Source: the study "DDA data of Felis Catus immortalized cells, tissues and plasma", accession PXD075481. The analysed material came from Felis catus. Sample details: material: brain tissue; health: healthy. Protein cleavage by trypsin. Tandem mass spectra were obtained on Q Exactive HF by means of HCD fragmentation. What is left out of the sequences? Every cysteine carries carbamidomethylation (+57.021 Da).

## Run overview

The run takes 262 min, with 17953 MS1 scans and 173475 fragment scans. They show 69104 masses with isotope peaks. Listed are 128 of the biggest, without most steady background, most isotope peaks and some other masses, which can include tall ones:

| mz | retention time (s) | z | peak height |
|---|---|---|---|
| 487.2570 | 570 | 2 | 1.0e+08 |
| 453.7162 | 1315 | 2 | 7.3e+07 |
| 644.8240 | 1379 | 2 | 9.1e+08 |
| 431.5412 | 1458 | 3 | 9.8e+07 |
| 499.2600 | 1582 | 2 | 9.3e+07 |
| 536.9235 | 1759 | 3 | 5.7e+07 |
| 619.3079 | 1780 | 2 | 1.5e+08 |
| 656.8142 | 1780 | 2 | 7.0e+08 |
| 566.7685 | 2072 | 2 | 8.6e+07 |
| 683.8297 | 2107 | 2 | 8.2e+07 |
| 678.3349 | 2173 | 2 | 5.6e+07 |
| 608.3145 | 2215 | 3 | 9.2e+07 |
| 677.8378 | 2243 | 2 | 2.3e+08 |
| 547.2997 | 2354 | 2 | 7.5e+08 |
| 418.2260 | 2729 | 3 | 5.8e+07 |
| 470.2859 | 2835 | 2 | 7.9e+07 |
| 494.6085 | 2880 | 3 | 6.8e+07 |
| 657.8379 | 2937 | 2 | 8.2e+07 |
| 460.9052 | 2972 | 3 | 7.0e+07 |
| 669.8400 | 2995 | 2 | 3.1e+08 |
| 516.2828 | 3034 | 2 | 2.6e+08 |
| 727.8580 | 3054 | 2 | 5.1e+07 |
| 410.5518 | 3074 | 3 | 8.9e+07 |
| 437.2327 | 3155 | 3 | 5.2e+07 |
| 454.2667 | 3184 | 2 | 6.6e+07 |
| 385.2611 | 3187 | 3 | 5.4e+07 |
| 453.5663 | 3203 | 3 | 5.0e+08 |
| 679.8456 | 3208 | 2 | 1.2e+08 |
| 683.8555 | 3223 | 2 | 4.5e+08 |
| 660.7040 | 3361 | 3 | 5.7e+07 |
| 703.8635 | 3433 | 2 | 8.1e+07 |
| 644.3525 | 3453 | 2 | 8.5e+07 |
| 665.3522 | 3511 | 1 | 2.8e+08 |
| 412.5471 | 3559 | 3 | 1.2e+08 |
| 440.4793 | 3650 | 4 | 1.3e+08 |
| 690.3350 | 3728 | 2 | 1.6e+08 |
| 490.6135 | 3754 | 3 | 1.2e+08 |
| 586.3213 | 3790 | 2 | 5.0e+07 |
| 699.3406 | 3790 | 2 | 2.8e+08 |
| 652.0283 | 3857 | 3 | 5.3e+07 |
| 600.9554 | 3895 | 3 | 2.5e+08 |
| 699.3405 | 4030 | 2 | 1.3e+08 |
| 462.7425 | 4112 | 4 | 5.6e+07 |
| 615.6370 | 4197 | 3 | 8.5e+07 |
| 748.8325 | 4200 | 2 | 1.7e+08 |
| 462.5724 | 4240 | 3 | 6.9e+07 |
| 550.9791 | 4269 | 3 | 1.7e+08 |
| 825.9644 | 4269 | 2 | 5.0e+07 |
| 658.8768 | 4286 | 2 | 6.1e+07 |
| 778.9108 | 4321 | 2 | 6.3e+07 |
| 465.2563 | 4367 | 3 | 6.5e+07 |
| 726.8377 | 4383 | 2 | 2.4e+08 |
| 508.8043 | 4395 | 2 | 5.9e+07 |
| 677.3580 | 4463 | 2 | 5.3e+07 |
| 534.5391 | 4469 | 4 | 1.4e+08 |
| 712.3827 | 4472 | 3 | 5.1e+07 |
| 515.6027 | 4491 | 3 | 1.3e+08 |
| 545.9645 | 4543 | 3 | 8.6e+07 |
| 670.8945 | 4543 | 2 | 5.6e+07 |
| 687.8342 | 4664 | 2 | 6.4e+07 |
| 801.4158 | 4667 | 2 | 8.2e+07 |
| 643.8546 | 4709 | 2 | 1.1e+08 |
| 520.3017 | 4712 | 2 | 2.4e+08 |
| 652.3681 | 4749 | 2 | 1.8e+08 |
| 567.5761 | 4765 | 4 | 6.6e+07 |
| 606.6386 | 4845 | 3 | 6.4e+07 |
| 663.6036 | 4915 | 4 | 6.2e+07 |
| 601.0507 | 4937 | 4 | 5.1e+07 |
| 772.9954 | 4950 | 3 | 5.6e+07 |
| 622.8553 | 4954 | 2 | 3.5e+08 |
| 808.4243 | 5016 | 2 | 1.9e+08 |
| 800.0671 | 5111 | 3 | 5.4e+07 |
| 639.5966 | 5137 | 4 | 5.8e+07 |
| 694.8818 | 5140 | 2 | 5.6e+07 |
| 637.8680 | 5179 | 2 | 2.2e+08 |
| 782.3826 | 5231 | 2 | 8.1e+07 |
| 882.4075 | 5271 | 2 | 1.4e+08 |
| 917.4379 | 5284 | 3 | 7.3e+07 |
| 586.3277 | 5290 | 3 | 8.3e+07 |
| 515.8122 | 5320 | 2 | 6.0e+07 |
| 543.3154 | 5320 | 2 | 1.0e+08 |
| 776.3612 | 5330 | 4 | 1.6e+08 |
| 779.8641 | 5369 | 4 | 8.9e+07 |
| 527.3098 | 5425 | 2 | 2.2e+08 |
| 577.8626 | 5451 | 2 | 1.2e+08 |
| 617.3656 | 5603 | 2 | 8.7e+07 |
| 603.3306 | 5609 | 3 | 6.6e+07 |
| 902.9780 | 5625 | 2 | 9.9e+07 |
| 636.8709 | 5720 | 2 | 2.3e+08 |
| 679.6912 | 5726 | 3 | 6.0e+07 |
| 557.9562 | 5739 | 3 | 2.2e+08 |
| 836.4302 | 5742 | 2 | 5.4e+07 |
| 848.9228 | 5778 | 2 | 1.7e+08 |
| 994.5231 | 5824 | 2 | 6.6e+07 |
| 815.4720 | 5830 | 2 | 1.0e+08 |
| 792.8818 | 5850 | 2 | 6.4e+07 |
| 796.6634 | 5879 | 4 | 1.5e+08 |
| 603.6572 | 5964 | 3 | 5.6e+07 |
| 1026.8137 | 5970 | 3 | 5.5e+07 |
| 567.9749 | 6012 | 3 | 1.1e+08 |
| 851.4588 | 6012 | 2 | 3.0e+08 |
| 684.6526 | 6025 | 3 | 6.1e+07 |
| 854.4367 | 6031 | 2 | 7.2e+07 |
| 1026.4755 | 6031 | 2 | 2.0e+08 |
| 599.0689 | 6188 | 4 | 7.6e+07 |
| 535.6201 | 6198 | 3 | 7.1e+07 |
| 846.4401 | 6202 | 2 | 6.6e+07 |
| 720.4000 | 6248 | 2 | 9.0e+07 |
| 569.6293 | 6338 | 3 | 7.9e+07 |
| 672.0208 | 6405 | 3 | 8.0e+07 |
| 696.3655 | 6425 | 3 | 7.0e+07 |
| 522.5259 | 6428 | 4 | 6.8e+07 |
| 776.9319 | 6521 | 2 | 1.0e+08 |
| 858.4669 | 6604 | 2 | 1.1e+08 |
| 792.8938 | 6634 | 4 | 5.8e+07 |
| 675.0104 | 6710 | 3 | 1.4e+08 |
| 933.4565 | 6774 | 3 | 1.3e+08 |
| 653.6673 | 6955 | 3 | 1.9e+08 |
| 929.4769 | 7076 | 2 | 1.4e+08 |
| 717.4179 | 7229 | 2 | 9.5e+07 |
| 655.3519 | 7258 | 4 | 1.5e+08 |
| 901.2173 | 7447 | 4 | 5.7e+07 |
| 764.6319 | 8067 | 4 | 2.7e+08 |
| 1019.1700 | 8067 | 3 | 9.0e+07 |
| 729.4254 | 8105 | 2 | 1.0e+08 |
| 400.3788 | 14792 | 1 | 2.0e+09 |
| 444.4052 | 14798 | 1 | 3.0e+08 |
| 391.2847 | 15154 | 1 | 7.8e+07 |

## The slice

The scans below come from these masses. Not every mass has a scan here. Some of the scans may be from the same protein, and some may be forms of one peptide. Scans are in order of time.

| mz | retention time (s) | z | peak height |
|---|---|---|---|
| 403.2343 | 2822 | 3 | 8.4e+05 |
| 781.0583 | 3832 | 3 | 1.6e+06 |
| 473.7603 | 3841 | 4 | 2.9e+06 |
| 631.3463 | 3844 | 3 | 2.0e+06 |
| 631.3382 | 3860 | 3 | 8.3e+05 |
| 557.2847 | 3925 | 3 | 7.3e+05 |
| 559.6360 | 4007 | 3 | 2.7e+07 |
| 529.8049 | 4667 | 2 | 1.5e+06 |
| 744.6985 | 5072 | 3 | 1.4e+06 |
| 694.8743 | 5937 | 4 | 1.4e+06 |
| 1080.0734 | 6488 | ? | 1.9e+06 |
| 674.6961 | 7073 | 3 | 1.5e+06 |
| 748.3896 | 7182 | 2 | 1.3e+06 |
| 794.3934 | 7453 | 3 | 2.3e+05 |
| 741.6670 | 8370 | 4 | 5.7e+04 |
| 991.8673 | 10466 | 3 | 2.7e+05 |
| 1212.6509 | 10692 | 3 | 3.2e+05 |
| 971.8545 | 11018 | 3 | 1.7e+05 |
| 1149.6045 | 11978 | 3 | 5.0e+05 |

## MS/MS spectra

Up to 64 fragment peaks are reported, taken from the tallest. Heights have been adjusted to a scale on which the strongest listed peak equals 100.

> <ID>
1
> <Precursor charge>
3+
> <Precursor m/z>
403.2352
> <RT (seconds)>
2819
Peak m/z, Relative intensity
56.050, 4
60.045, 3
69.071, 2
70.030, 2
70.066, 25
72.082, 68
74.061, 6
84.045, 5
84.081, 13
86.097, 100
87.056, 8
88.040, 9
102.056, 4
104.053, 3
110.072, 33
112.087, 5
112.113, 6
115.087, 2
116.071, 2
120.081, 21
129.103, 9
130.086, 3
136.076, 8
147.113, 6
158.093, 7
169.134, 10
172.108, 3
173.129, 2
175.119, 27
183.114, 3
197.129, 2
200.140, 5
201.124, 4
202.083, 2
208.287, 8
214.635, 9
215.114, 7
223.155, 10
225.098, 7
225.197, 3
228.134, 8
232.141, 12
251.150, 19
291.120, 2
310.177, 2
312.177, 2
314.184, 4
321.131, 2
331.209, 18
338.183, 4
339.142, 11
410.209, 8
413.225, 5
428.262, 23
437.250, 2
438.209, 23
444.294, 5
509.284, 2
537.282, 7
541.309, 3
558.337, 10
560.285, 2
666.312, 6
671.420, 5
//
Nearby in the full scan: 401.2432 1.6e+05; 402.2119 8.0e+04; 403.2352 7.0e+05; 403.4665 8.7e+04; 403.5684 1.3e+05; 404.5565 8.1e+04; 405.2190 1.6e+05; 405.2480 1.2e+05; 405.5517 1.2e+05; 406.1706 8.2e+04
First choice: HSNVVINLVGR
Conf.: 99%
Explained peaks:
y1+: 175.119
y2+: 232.141
y3+: 331.209
y4+: 444.294
y5+: 558.337
y6+: 671.420
b2+: 225.098
b3+: 339.142
b4+: 438.209
b5+: 537.282
y1-NH3+: 158.093
y2-NH3+: 215.114
y3-NH3+: 314.184
y5-NH3+: 541.309
b3-H2O+: 321.131
a5+: 509.284
int. IN-CO: 200.140
int. SN: 202.083
int. IN: 228.134
immonium S: 60.045
immonium V: 72.082
immonium L/I: 86.097
immonium N: 87.056
immonium H: 110.072
immonium R-NH3: 112.087

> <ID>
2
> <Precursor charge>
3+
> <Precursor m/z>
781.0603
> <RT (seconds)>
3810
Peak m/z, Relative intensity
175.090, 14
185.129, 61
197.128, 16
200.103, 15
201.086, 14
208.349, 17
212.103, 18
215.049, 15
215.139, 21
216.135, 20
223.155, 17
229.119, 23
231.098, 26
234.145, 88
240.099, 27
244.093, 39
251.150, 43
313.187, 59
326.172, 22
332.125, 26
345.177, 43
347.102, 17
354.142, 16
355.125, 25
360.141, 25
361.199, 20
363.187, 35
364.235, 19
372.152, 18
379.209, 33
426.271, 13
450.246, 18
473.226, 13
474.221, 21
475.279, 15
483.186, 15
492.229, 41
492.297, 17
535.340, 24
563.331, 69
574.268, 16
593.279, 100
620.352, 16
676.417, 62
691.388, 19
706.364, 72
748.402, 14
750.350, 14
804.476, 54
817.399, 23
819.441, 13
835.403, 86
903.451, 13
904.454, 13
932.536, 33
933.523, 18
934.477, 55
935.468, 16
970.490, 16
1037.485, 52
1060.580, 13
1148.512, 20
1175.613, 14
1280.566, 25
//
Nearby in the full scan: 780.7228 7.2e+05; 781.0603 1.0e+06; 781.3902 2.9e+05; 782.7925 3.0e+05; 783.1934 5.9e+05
First choice: unknown

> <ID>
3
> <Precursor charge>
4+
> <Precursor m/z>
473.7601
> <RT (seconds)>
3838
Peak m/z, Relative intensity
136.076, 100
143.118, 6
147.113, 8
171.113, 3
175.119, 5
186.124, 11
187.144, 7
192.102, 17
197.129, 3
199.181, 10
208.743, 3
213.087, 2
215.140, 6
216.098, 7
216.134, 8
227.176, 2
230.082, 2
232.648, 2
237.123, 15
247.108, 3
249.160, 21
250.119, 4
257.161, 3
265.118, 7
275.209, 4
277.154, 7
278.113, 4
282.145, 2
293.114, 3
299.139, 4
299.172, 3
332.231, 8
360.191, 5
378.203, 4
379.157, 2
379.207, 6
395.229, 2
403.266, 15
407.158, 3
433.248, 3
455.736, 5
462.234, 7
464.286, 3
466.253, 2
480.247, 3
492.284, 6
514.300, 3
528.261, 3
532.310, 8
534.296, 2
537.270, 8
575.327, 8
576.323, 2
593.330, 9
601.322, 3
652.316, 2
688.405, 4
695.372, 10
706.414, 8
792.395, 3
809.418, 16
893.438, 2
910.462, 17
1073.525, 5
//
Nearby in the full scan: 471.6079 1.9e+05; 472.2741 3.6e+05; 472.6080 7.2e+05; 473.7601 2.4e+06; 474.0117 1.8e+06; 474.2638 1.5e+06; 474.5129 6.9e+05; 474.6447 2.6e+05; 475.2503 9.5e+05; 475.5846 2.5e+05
First choice: SKYITLIYTNYEAGKK
Conf.: 99%
Explained peaks:
y1+: 147.113
y2+: 275.209
y3+: 332.231
y4+: 403.266
y5+: 532.310
y6+: 695.372
y7+: 809.418
y8+: 910.462
y8++: 455.736
y9+: 1073.525
y9++: 537.270
b2+: 216.134
b4+: 492.284
b5+: 593.330
b6+: 706.414
y5-H2O+: 514.300
y7-NH3+: 792.395
y8-NH3+: 893.438
y9-H2O++: 528.261
b5-H2O+: 575.327
b6-H2O+: 688.405
a4+: 464.286
int. GK: 186.124
int. IT-CO: 187.144
int. IT-H2O: 197.129
int. LI-CO: 199.181
int. IT: 215.140
int. TN: 216.098
int. LI: 227.176
int. YT-CO: 237.123
int. YT-H2O: 247.108
int. YI-CO: 249.160
int. NY-CO: 250.119
int. AGK: 257.161
int. YT: 265.118
int. YI: 277.154
int. NY: 278.113
int. YE: 293.114
int. YIT-H2O: 360.191
int. YIT: 378.203
int. NYE: 407.158
immonium Y: 136.076

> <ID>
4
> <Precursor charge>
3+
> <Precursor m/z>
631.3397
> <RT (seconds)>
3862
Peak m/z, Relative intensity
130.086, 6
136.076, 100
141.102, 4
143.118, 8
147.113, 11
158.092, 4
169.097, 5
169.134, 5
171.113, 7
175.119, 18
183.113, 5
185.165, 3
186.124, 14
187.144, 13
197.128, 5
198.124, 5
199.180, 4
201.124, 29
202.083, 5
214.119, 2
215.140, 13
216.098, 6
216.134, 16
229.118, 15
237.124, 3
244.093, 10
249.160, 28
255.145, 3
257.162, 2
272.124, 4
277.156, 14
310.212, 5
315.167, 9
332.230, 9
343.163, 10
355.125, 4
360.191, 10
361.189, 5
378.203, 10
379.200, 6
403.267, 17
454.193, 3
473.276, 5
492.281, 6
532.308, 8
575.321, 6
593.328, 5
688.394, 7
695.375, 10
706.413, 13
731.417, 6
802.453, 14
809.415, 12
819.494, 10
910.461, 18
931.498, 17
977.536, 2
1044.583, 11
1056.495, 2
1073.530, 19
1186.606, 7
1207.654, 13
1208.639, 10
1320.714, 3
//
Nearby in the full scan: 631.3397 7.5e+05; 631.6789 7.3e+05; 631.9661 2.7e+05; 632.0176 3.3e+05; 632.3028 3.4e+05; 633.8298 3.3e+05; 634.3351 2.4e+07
Same neutral mass as scan 3, at another charge and at about the same time. The peaks in common include that scan's y1+, y3+, y4+, y5+, y6+, y7+, y8+ and y9+.
First choice: SKYITLIYTNYEAGKK
Conf.: 99%
Explained peaks:
y1+: 147.113
y3+: 332.230
y4+: 403.267
y5+: 532.308
y6+: 695.375
y7+: 809.415
y8+: 910.461
y9+: 1073.530
y10+: 1186.606
b2+: 216.134
b3+: 379.200
b4+: 492.281
b5+: 593.328
b6+: 706.413
b7+: 819.494
y1-NH3+: 130.086
y9-NH3+: 1056.495
b2-H2O+: 198.124
b3-H2O+: 361.189
b5-H2O+: 575.321
b6-H2O+: 688.394
int. GK: 186.124
int. IT-CO: 187.144
int. IT-H2O: 197.128
int. IT: 215.140
int. TN: 216.098
int. YI-CO: 249.160
int. AGK: 257.162
int. YI: 277.156
int. YIT-H2O: 360.191
int. YIT: 378.203
immonium Y: 136.076

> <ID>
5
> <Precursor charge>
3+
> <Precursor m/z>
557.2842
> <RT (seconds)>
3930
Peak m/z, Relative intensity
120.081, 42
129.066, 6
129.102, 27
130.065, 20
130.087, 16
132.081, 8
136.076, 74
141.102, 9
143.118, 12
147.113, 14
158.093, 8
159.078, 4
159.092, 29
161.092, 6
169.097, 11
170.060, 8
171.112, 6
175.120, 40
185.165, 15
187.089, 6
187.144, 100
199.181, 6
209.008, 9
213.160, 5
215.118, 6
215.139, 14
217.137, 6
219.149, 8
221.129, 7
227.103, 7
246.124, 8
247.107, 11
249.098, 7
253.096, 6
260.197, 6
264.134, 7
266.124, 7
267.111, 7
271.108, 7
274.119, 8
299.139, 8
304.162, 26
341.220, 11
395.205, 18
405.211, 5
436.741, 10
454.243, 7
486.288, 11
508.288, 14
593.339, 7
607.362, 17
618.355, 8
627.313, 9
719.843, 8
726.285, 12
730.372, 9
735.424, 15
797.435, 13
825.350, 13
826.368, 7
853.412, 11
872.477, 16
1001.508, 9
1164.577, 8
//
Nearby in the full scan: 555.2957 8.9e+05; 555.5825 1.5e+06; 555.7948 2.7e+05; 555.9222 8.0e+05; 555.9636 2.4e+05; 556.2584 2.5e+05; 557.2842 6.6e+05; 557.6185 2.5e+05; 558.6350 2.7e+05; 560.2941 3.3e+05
First choice: TLQYYEHQVIGYR
Conf.: 99%
Explained peaks:
y1+: 175.120
y3+: 395.205
y4+: 508.288
y5+: 607.362
y6+: 735.424
y7+: 872.477
y7++: 436.741
y8+: 1001.508
y9+: 1164.577
b2+: 215.139
y1-NH3+: 158.093
y11-NH3++: 719.843
a2+: 187.144
int. QVI: 341.220
immonium Y: 136.076

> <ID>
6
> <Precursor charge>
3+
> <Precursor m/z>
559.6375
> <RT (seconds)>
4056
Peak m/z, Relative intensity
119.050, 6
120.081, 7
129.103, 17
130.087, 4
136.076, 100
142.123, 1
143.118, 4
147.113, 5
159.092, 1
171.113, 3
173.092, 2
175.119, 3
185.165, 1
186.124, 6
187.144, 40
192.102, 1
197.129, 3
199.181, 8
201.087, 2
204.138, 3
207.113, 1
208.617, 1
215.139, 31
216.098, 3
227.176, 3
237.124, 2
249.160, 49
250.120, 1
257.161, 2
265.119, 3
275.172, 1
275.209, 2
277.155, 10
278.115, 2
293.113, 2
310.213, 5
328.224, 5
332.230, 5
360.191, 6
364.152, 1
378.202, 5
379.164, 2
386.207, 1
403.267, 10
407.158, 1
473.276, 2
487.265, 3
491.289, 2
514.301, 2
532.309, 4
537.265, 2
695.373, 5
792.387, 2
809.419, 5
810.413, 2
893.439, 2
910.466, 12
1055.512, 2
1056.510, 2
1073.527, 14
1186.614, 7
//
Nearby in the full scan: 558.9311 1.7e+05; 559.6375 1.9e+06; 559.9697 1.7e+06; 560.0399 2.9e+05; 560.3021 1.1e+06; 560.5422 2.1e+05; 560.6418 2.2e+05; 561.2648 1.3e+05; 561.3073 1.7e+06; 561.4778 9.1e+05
Against scan 4, the neutral mass is about 215.11 Da lighter. The peaks in common include that scan's y3+, y4+, y5+, y6+, y7+, y8+, y9+ and y10+.
First choice: YITLIYTNYEAGKK
Conf.: 99%
Explained peaks:
y1+: 147.113
y2+: 275.209
y3+: 332.230
y4+: 403.267
y5+: 532.309
y6+: 695.373
y7+: 809.419
y8+: 910.466
y9+: 1073.527
y9++: 537.265
y10+: 1186.614
b2+: 277.155
b3+: 378.202
b4+: 491.289
y1-H2O+: 129.103
y1-NH3+: 130.087
y5-H2O+: 514.301
y7-NH3+: 792.387
y8-NH3+: 893.439
y9-H2O+: 1055.512
y9-NH3+: 1056.510
b3-H2O+: 360.191
b4-H2O+: 473.276
a2+: 249.160
int. EA-CO: 173.092
int. GK: 186.124
int. IT-CO: 187.144
int. IT-H2O: 197.129
int. LI-CO: 199.181
int. EA: 201.087
int. IT: 215.139
int. TN: 216.098
int. LI: 227.176
int. YT-CO: 237.124
int. NY-CO: 250.120
int. AGK: 257.161
int. YT: 265.119
int. NY: 278.115
int. YE: 293.113
int. ITL-H2O: 310.213
int. ITL: 328.224
int. YEA: 364.152
int. YTN: 379.164
int. EAGK: 386.207
int. NYE: 407.158
immonium Y: 136.076

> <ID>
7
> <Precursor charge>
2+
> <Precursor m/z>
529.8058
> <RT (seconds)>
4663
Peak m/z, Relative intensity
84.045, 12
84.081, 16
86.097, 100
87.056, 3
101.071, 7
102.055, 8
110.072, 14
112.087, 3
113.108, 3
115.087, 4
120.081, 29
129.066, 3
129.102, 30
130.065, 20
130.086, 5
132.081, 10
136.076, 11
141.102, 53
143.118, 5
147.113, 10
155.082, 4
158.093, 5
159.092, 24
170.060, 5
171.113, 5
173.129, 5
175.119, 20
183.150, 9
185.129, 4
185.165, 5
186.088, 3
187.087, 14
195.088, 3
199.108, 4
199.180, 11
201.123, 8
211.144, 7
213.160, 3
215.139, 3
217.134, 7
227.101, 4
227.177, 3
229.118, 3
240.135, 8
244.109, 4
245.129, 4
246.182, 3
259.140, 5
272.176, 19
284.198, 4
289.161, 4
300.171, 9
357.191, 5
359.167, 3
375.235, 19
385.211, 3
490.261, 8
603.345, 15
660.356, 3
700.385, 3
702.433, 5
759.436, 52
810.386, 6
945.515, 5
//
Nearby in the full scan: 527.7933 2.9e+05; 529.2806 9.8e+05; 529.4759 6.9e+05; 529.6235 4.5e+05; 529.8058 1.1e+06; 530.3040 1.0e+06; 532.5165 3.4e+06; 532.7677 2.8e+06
First choice: LWGVIDVTR
Conf.: 99%
Explained peaks:
y1+: 175.119
y3+: 375.235
y4+: 490.261
y5+: 603.345
y7+: 759.436
y8+: 945.515
b2+: 300.171
b3+: 357.191
y1-NH3+: 158.093
y2-NH3+: 259.140
a2+: 272.176
int. VT-CO: 173.129
int. VI-CO: 185.165
int. VT: 201.123
int. VI: 213.160
int. ID: 229.118
int. WG: 244.109
int. GVID: 385.211
immonium L/I: 86.097
immonium R-NH3: 112.087
immonium W: 159.092

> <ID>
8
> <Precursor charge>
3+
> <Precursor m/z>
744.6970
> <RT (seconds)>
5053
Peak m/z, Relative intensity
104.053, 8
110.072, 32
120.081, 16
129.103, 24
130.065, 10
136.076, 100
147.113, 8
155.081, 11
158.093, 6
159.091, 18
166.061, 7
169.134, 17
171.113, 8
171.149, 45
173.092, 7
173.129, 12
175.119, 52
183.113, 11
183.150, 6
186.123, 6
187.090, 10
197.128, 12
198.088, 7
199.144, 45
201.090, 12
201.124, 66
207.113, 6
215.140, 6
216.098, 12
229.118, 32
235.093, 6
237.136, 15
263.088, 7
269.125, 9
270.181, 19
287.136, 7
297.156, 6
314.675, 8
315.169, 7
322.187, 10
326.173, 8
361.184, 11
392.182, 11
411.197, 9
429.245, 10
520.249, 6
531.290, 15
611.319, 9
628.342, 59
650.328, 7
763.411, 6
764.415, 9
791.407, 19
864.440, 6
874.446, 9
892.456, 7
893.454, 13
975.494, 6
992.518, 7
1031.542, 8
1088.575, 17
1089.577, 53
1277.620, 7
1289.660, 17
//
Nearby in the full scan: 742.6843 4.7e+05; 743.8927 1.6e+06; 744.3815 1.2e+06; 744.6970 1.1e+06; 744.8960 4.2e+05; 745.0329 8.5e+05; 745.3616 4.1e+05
First choice: DLYANTVLSGGTTM[+15.9949]YPGIADR isolated at M+1
Conf.: 90%
Explained peaks:
y1+: 175.119
y3+: 361.184
y5+: 531.290
y6+: 628.342
y6++: 314.675
y7+: 791.407
y9++: 520.249
b2+: 229.118
b3+: 392.182
y1-NH3+: 158.093
y6-NH3+: 611.319
y8-CH4SO+: 874.446
y9-CH4SO+: 975.494
y13-CH4SO+: 1277.620
a2+: 201.124
int. GGT-H2O: 198.088
int. GGT: 216.098
int. ANT-H2O: 269.125
int. ANT: 287.136
int. NTV-H2O: 297.156
int. NTV: 315.169
immonium M: 104.053
immonium Y: 136.076

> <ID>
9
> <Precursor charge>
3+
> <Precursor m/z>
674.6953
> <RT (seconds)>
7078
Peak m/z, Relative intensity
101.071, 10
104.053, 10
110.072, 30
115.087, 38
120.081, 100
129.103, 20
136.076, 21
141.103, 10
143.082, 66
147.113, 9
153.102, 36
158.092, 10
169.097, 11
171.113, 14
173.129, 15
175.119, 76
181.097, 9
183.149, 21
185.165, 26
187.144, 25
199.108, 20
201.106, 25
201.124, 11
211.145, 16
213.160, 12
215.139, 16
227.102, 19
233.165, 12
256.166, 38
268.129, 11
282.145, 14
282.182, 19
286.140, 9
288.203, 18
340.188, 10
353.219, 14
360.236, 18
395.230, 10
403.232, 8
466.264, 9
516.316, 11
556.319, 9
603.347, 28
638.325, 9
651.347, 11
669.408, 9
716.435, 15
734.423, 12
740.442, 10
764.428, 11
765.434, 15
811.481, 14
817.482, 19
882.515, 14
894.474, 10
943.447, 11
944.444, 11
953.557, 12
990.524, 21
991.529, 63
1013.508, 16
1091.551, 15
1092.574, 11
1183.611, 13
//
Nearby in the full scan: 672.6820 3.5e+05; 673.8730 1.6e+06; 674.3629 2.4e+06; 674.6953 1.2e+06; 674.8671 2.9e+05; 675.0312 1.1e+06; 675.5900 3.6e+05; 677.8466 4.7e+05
First choice: VLPMPTSIGIFLDYDKGR
Conf.: 90%
Explained peaks:
y1+: 175.119
y3+: 360.236
y5+: 638.325
y8+: 1013.508
y10+: 1183.611
b2+: 213.160
y1-NH3+: 158.092
a2+: 185.165
int. PTS-H2O: 268.129
int. PTS: 286.140
immonium M: 104.053
immonium F: 120.081
immonium Y: 136.076

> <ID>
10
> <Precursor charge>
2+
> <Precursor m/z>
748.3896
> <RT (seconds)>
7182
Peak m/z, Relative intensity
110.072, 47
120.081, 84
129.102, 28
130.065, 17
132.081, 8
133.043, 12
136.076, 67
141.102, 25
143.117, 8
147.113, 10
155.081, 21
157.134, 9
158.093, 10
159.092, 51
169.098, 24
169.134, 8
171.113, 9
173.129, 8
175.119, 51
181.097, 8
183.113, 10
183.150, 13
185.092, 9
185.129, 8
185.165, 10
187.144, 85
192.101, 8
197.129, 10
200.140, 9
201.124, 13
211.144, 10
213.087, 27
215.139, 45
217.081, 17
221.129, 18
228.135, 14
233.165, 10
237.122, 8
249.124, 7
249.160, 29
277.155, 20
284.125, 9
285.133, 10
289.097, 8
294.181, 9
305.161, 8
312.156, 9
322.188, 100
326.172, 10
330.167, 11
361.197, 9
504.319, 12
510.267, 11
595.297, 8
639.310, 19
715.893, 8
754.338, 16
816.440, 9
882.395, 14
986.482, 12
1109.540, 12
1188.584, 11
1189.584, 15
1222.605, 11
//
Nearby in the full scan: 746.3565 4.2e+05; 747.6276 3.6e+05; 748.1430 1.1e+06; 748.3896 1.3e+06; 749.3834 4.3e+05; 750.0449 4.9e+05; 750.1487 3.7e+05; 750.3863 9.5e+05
First choice: EIPGICYFLEVR
Conf.: 60%
Explained peaks:
y1+: 175.119
y7+: 986.482
b10+: 1222.605
y1-NH3+: 158.093
a2+: 215.139
immonium F: 120.081
immonium C(cam): 133.043
immonium Y: 136.076

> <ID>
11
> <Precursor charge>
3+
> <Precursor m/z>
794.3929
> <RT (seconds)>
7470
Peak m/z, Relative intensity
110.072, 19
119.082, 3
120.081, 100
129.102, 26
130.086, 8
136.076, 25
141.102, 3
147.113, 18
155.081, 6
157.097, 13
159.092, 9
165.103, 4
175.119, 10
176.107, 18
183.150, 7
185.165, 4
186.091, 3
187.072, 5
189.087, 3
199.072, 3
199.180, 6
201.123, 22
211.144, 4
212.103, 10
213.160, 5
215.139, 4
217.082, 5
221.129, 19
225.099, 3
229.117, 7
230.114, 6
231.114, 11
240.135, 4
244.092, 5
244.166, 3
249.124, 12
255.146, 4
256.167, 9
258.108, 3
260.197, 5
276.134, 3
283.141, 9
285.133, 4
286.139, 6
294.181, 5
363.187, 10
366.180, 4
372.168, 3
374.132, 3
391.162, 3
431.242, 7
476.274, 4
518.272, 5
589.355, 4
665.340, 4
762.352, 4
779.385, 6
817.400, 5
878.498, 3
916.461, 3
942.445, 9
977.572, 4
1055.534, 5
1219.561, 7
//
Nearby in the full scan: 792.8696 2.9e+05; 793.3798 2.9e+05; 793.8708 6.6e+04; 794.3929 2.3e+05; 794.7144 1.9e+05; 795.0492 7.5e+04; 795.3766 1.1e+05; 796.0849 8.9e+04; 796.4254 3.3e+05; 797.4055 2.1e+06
First choice: FTFTQSEADADILYNFSHFK
Conf.: 90%
Explained peaks:
y1+: 147.113
y2+: 294.181
y3+: 431.242
y4+: 518.272
y5+: 665.340
y6+: 779.385
y7+: 942.445
y8+: 1055.534
b2+: 249.124
y1-H2O+: 129.102
y1-NH3+: 130.086
y6-NH3+: 762.352
b2-H2O+: 231.114
a2+: 221.129
int. AD: 187.072
int. SE-CO: 189.087
int. SE-H2O: 199.072
int. DI-CO: 201.123
int. TQ-H2O: 212.103
int. SE: 217.082
int. SH: 225.099
int. DI: 229.117
int. TQ: 230.114
int. ADA: 258.108
int. HF: 285.133
int. FSH: 372.168
immonium H: 110.072
immonium F: 120.081
immonium Y: 136.076

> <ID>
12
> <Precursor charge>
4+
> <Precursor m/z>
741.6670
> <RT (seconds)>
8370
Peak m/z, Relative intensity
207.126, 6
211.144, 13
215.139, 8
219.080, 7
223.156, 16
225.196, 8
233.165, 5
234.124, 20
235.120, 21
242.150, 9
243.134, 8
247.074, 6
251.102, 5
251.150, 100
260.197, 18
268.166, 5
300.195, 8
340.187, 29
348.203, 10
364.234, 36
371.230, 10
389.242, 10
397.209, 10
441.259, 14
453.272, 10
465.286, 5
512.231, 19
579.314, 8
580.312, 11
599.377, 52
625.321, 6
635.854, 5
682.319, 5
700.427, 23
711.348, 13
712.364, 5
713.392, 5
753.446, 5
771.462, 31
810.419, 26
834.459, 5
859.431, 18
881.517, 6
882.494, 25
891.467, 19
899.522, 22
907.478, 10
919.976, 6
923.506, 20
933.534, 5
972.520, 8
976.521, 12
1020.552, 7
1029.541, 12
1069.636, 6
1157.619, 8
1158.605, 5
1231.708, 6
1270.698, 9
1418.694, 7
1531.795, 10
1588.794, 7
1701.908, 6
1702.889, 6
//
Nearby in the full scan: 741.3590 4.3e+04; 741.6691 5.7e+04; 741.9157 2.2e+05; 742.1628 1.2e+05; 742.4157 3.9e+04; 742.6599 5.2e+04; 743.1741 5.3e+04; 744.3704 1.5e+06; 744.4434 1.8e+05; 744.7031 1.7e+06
First choice: LHITDMVLPHLPGLEDLGIQATPLELK
Conf.: 99%
Explained peaks:
y2+: 260.197
y3+: 389.242
y5+: 599.377
y5++: 300.195
y6+: 700.427
y7+: 771.462
y8+: 899.522
y10+: 1069.636
y26++++: 713.392
b2+: 251.150
b3+: 364.234
b4+: 465.286
b5+: 580.312
b6+: 711.348
b7+: 810.419
b8+: 923.506
b9+: 1020.552
b10+: 1157.619
b10++: 579.314
b11+: 1270.698
b11++: 635.854
b16++: 891.467
b18++: 976.521
y3-H2O+: 371.230
y7-H2O+: 753.446
y8-H2O+: 881.517
y8-NH3+: 882.494
y8-H2O++: 441.259
a2+: 223.156
int. PH-CO: 207.126
int. LP: 211.144
int. IT: 215.139
int. DM-CO: 219.080
int. PH: 235.120
int. IQ: 242.150
int. LE: 243.134
int. DM: 247.074
int. LPG: 268.166
int. PLE: 340.187
int. LPH: 348.203
int. PGLE: 397.209
int. PLEL: 453.272
int. PGLEDL: 625.321

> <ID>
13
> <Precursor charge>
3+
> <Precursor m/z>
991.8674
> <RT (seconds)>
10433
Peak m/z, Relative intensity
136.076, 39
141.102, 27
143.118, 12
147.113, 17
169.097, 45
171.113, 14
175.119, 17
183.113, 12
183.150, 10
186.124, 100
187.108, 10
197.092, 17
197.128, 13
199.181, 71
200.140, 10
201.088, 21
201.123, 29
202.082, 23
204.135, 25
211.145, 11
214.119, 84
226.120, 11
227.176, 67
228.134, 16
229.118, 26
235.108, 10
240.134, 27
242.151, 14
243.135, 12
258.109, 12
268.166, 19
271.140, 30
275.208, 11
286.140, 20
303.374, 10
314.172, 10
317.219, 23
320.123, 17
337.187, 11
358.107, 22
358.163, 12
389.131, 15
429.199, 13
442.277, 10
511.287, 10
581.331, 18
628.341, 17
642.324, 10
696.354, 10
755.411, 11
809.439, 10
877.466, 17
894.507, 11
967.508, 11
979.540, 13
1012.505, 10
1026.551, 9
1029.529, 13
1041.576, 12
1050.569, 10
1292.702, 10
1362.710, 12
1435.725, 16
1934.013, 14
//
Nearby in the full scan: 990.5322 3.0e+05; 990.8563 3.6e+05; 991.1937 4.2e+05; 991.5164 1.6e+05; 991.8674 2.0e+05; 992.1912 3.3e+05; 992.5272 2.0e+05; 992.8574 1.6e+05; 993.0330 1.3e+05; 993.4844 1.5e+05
First choice: NVGLDIEAEVPAVKDMLEAGILDTYLGK
Conf.: 90%
Explained peaks:
y1+: 147.113
y2+: 204.135
y3+: 317.219
y5+: 581.331
y6+: 696.354
y7+: 809.439
y9+: 979.540
y10+: 1050.569
y12+: 1292.702
y18+: 1934.013
y18++: 967.508
b2+: 214.119
b3+: 271.140
y2-NH3+: 187.108
b2-NH3+: 197.092
a2+: 186.124
int. AGI: 242.151
int. EAG: 258.109
int. VPA: 268.166
int. GLD: 286.140
int. IEA: 314.172
int. DIE: 358.163
int. DIEA: 429.199
int. PAVKD: 511.287
int. PAVKDM: 642.324
immonium Y: 136.076

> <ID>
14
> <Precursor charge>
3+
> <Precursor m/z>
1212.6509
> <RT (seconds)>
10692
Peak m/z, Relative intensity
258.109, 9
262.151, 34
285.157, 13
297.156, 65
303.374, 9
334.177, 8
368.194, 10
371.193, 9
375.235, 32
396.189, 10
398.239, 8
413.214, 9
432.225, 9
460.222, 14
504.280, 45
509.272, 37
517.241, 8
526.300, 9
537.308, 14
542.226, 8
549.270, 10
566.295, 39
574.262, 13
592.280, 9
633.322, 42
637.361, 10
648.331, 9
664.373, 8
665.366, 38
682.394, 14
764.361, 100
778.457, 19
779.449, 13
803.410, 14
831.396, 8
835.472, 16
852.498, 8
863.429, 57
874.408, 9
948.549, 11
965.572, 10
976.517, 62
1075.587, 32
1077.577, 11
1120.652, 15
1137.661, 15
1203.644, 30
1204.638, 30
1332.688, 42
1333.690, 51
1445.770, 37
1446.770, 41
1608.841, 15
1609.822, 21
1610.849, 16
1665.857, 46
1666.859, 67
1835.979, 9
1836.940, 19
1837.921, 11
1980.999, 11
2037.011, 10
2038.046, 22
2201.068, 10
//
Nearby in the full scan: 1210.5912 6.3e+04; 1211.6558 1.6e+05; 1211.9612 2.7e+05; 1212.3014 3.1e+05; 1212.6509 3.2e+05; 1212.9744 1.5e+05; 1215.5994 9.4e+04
First choice: unassigned

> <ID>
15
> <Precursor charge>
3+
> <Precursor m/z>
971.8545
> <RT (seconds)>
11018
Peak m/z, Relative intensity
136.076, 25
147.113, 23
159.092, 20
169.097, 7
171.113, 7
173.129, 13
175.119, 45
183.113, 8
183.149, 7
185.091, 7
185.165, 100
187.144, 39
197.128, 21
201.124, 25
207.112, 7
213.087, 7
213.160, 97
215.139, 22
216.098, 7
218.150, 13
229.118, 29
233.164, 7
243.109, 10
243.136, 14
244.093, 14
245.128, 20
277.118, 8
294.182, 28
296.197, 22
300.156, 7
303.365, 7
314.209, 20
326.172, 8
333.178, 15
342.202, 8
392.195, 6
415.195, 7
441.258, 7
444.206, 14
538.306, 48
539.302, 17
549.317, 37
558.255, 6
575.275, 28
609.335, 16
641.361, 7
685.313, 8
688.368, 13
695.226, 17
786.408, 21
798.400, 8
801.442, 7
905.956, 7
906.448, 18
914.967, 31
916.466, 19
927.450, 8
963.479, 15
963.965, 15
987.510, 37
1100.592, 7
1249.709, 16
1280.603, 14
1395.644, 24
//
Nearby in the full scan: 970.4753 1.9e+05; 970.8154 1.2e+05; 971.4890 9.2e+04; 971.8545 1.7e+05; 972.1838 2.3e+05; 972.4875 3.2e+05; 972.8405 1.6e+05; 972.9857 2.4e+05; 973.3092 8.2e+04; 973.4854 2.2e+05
First choice: VLVEWLKDPSQELEFIADILNQDAK
Conf.: 90%
Explained peaks:
y1+: 147.113
y2+: 218.150
y3+: 333.178
y5+: 575.275
y6+: 688.368
y7+: 801.442
y8+: 916.466
y9+: 987.510
y10+: 1100.592
b2+: 213.160
y2-NH3+: 201.124
y4-NH3+: 444.206
y5-NH3+: 558.255
b5-H2O+: 609.335
a2+: 185.165
int. IAD: 300.156
int. LVE: 342.202
int. VEW: 415.195
immonium W: 159.092

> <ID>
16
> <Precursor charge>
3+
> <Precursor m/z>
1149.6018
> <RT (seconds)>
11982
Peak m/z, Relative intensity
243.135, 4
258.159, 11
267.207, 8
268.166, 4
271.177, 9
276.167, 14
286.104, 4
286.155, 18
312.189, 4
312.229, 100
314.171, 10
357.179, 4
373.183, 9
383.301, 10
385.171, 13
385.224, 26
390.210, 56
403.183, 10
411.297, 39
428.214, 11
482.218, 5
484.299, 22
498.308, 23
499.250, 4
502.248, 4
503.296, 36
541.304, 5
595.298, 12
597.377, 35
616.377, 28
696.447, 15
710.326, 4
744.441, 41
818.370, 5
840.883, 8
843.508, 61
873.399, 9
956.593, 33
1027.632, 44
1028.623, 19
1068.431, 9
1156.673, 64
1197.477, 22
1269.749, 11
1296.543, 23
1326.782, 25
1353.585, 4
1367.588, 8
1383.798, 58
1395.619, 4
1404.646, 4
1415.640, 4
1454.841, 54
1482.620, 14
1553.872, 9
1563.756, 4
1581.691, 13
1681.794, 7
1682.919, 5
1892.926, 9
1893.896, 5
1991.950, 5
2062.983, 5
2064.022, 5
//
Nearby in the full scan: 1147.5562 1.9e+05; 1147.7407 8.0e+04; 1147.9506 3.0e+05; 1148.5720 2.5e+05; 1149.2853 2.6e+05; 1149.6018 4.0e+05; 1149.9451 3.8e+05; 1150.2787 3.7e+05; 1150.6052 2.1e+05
First choice: not identified
Seems to contain ions of: VIVVWVGTNNHENTAEEVAGGIEAIVQLINTR/3 at m/z 1149.29, with y2+ 276.167, b3+ 312.229, y3+ 390.210, b4+ 411.297, y4+ 503.296, b5+ 597.377, y5+ 616.377, b6+ 696.447, y6+ 744.441, y7+ 843.508, y8+ 956.593, y9+ 1027.632, y10+ 1156.673, y11+ 1269.749, y12+ 1326.782, y13+ 1383.798, y14+ 1454.841

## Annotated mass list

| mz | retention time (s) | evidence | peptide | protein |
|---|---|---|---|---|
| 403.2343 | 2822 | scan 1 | HSNVVINLVGR | NDUFA9 |
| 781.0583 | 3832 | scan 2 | unassigned | - |
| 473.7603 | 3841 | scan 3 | SKYITLIYTNYEAGKK | GSTP1 |
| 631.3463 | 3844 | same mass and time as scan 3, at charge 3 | SKYITLIYTNYEAGKK | GSTP1 |
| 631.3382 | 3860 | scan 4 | SKYITLIYTNYEAGKK | GSTP1 |
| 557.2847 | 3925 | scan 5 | TLQYYEHQVIGYR | GUCY1A2 |
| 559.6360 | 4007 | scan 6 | YITLIYTNYEAGKK | GSTP1 |
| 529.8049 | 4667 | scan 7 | LWGVIDVTR | Cysteine and histidine-rich domain-containing protein 1 (A0ABI7YN92) |
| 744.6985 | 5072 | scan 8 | DLYANTVLSGGTTM[+15.9949]YPGIADR isolated at M+1 | ACTB |
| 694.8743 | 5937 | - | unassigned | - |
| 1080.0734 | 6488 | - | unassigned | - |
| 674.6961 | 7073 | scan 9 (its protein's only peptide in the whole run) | VLPMPTSIGIFLDYDKGR | TRIM36 (rests on one peptide) |
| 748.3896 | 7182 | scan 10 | EIPGICYFLEVR (uncertain) | GUCY1A2, if the peptide is right |
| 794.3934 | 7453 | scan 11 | FTFTQSEADADILYNFSHFK | TTLL12 |
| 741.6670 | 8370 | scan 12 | LHITDMVLPHLPGLEDLGIQATPLELK | NDUFA9 |
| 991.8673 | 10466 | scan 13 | NVGLDIEAEVPAVKDMLEAGILDTYLGK | CCT8 |
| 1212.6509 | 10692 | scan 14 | unassigned | - |
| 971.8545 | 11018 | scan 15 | VLVEWLKDPSQELEFIADILNQDAK | FNTA |
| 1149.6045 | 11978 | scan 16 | unassigned | - |

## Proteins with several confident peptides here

- Scans 1 and 12: 2 peptides of NADH dehydrogenase [ubiquinone] 1 alpha subcomplex subunit 9, mitochondrial (NDUFA9, A0ABI7ZGA4). These scans cover residues 128-138 and 328-354 of its 383 residues.
- Scans 3, 4 and 6: 2 peptides of glutathione transferase (GSTP1, A0ABI7Z468). These scans cover residues 330-345 of its 438 residues.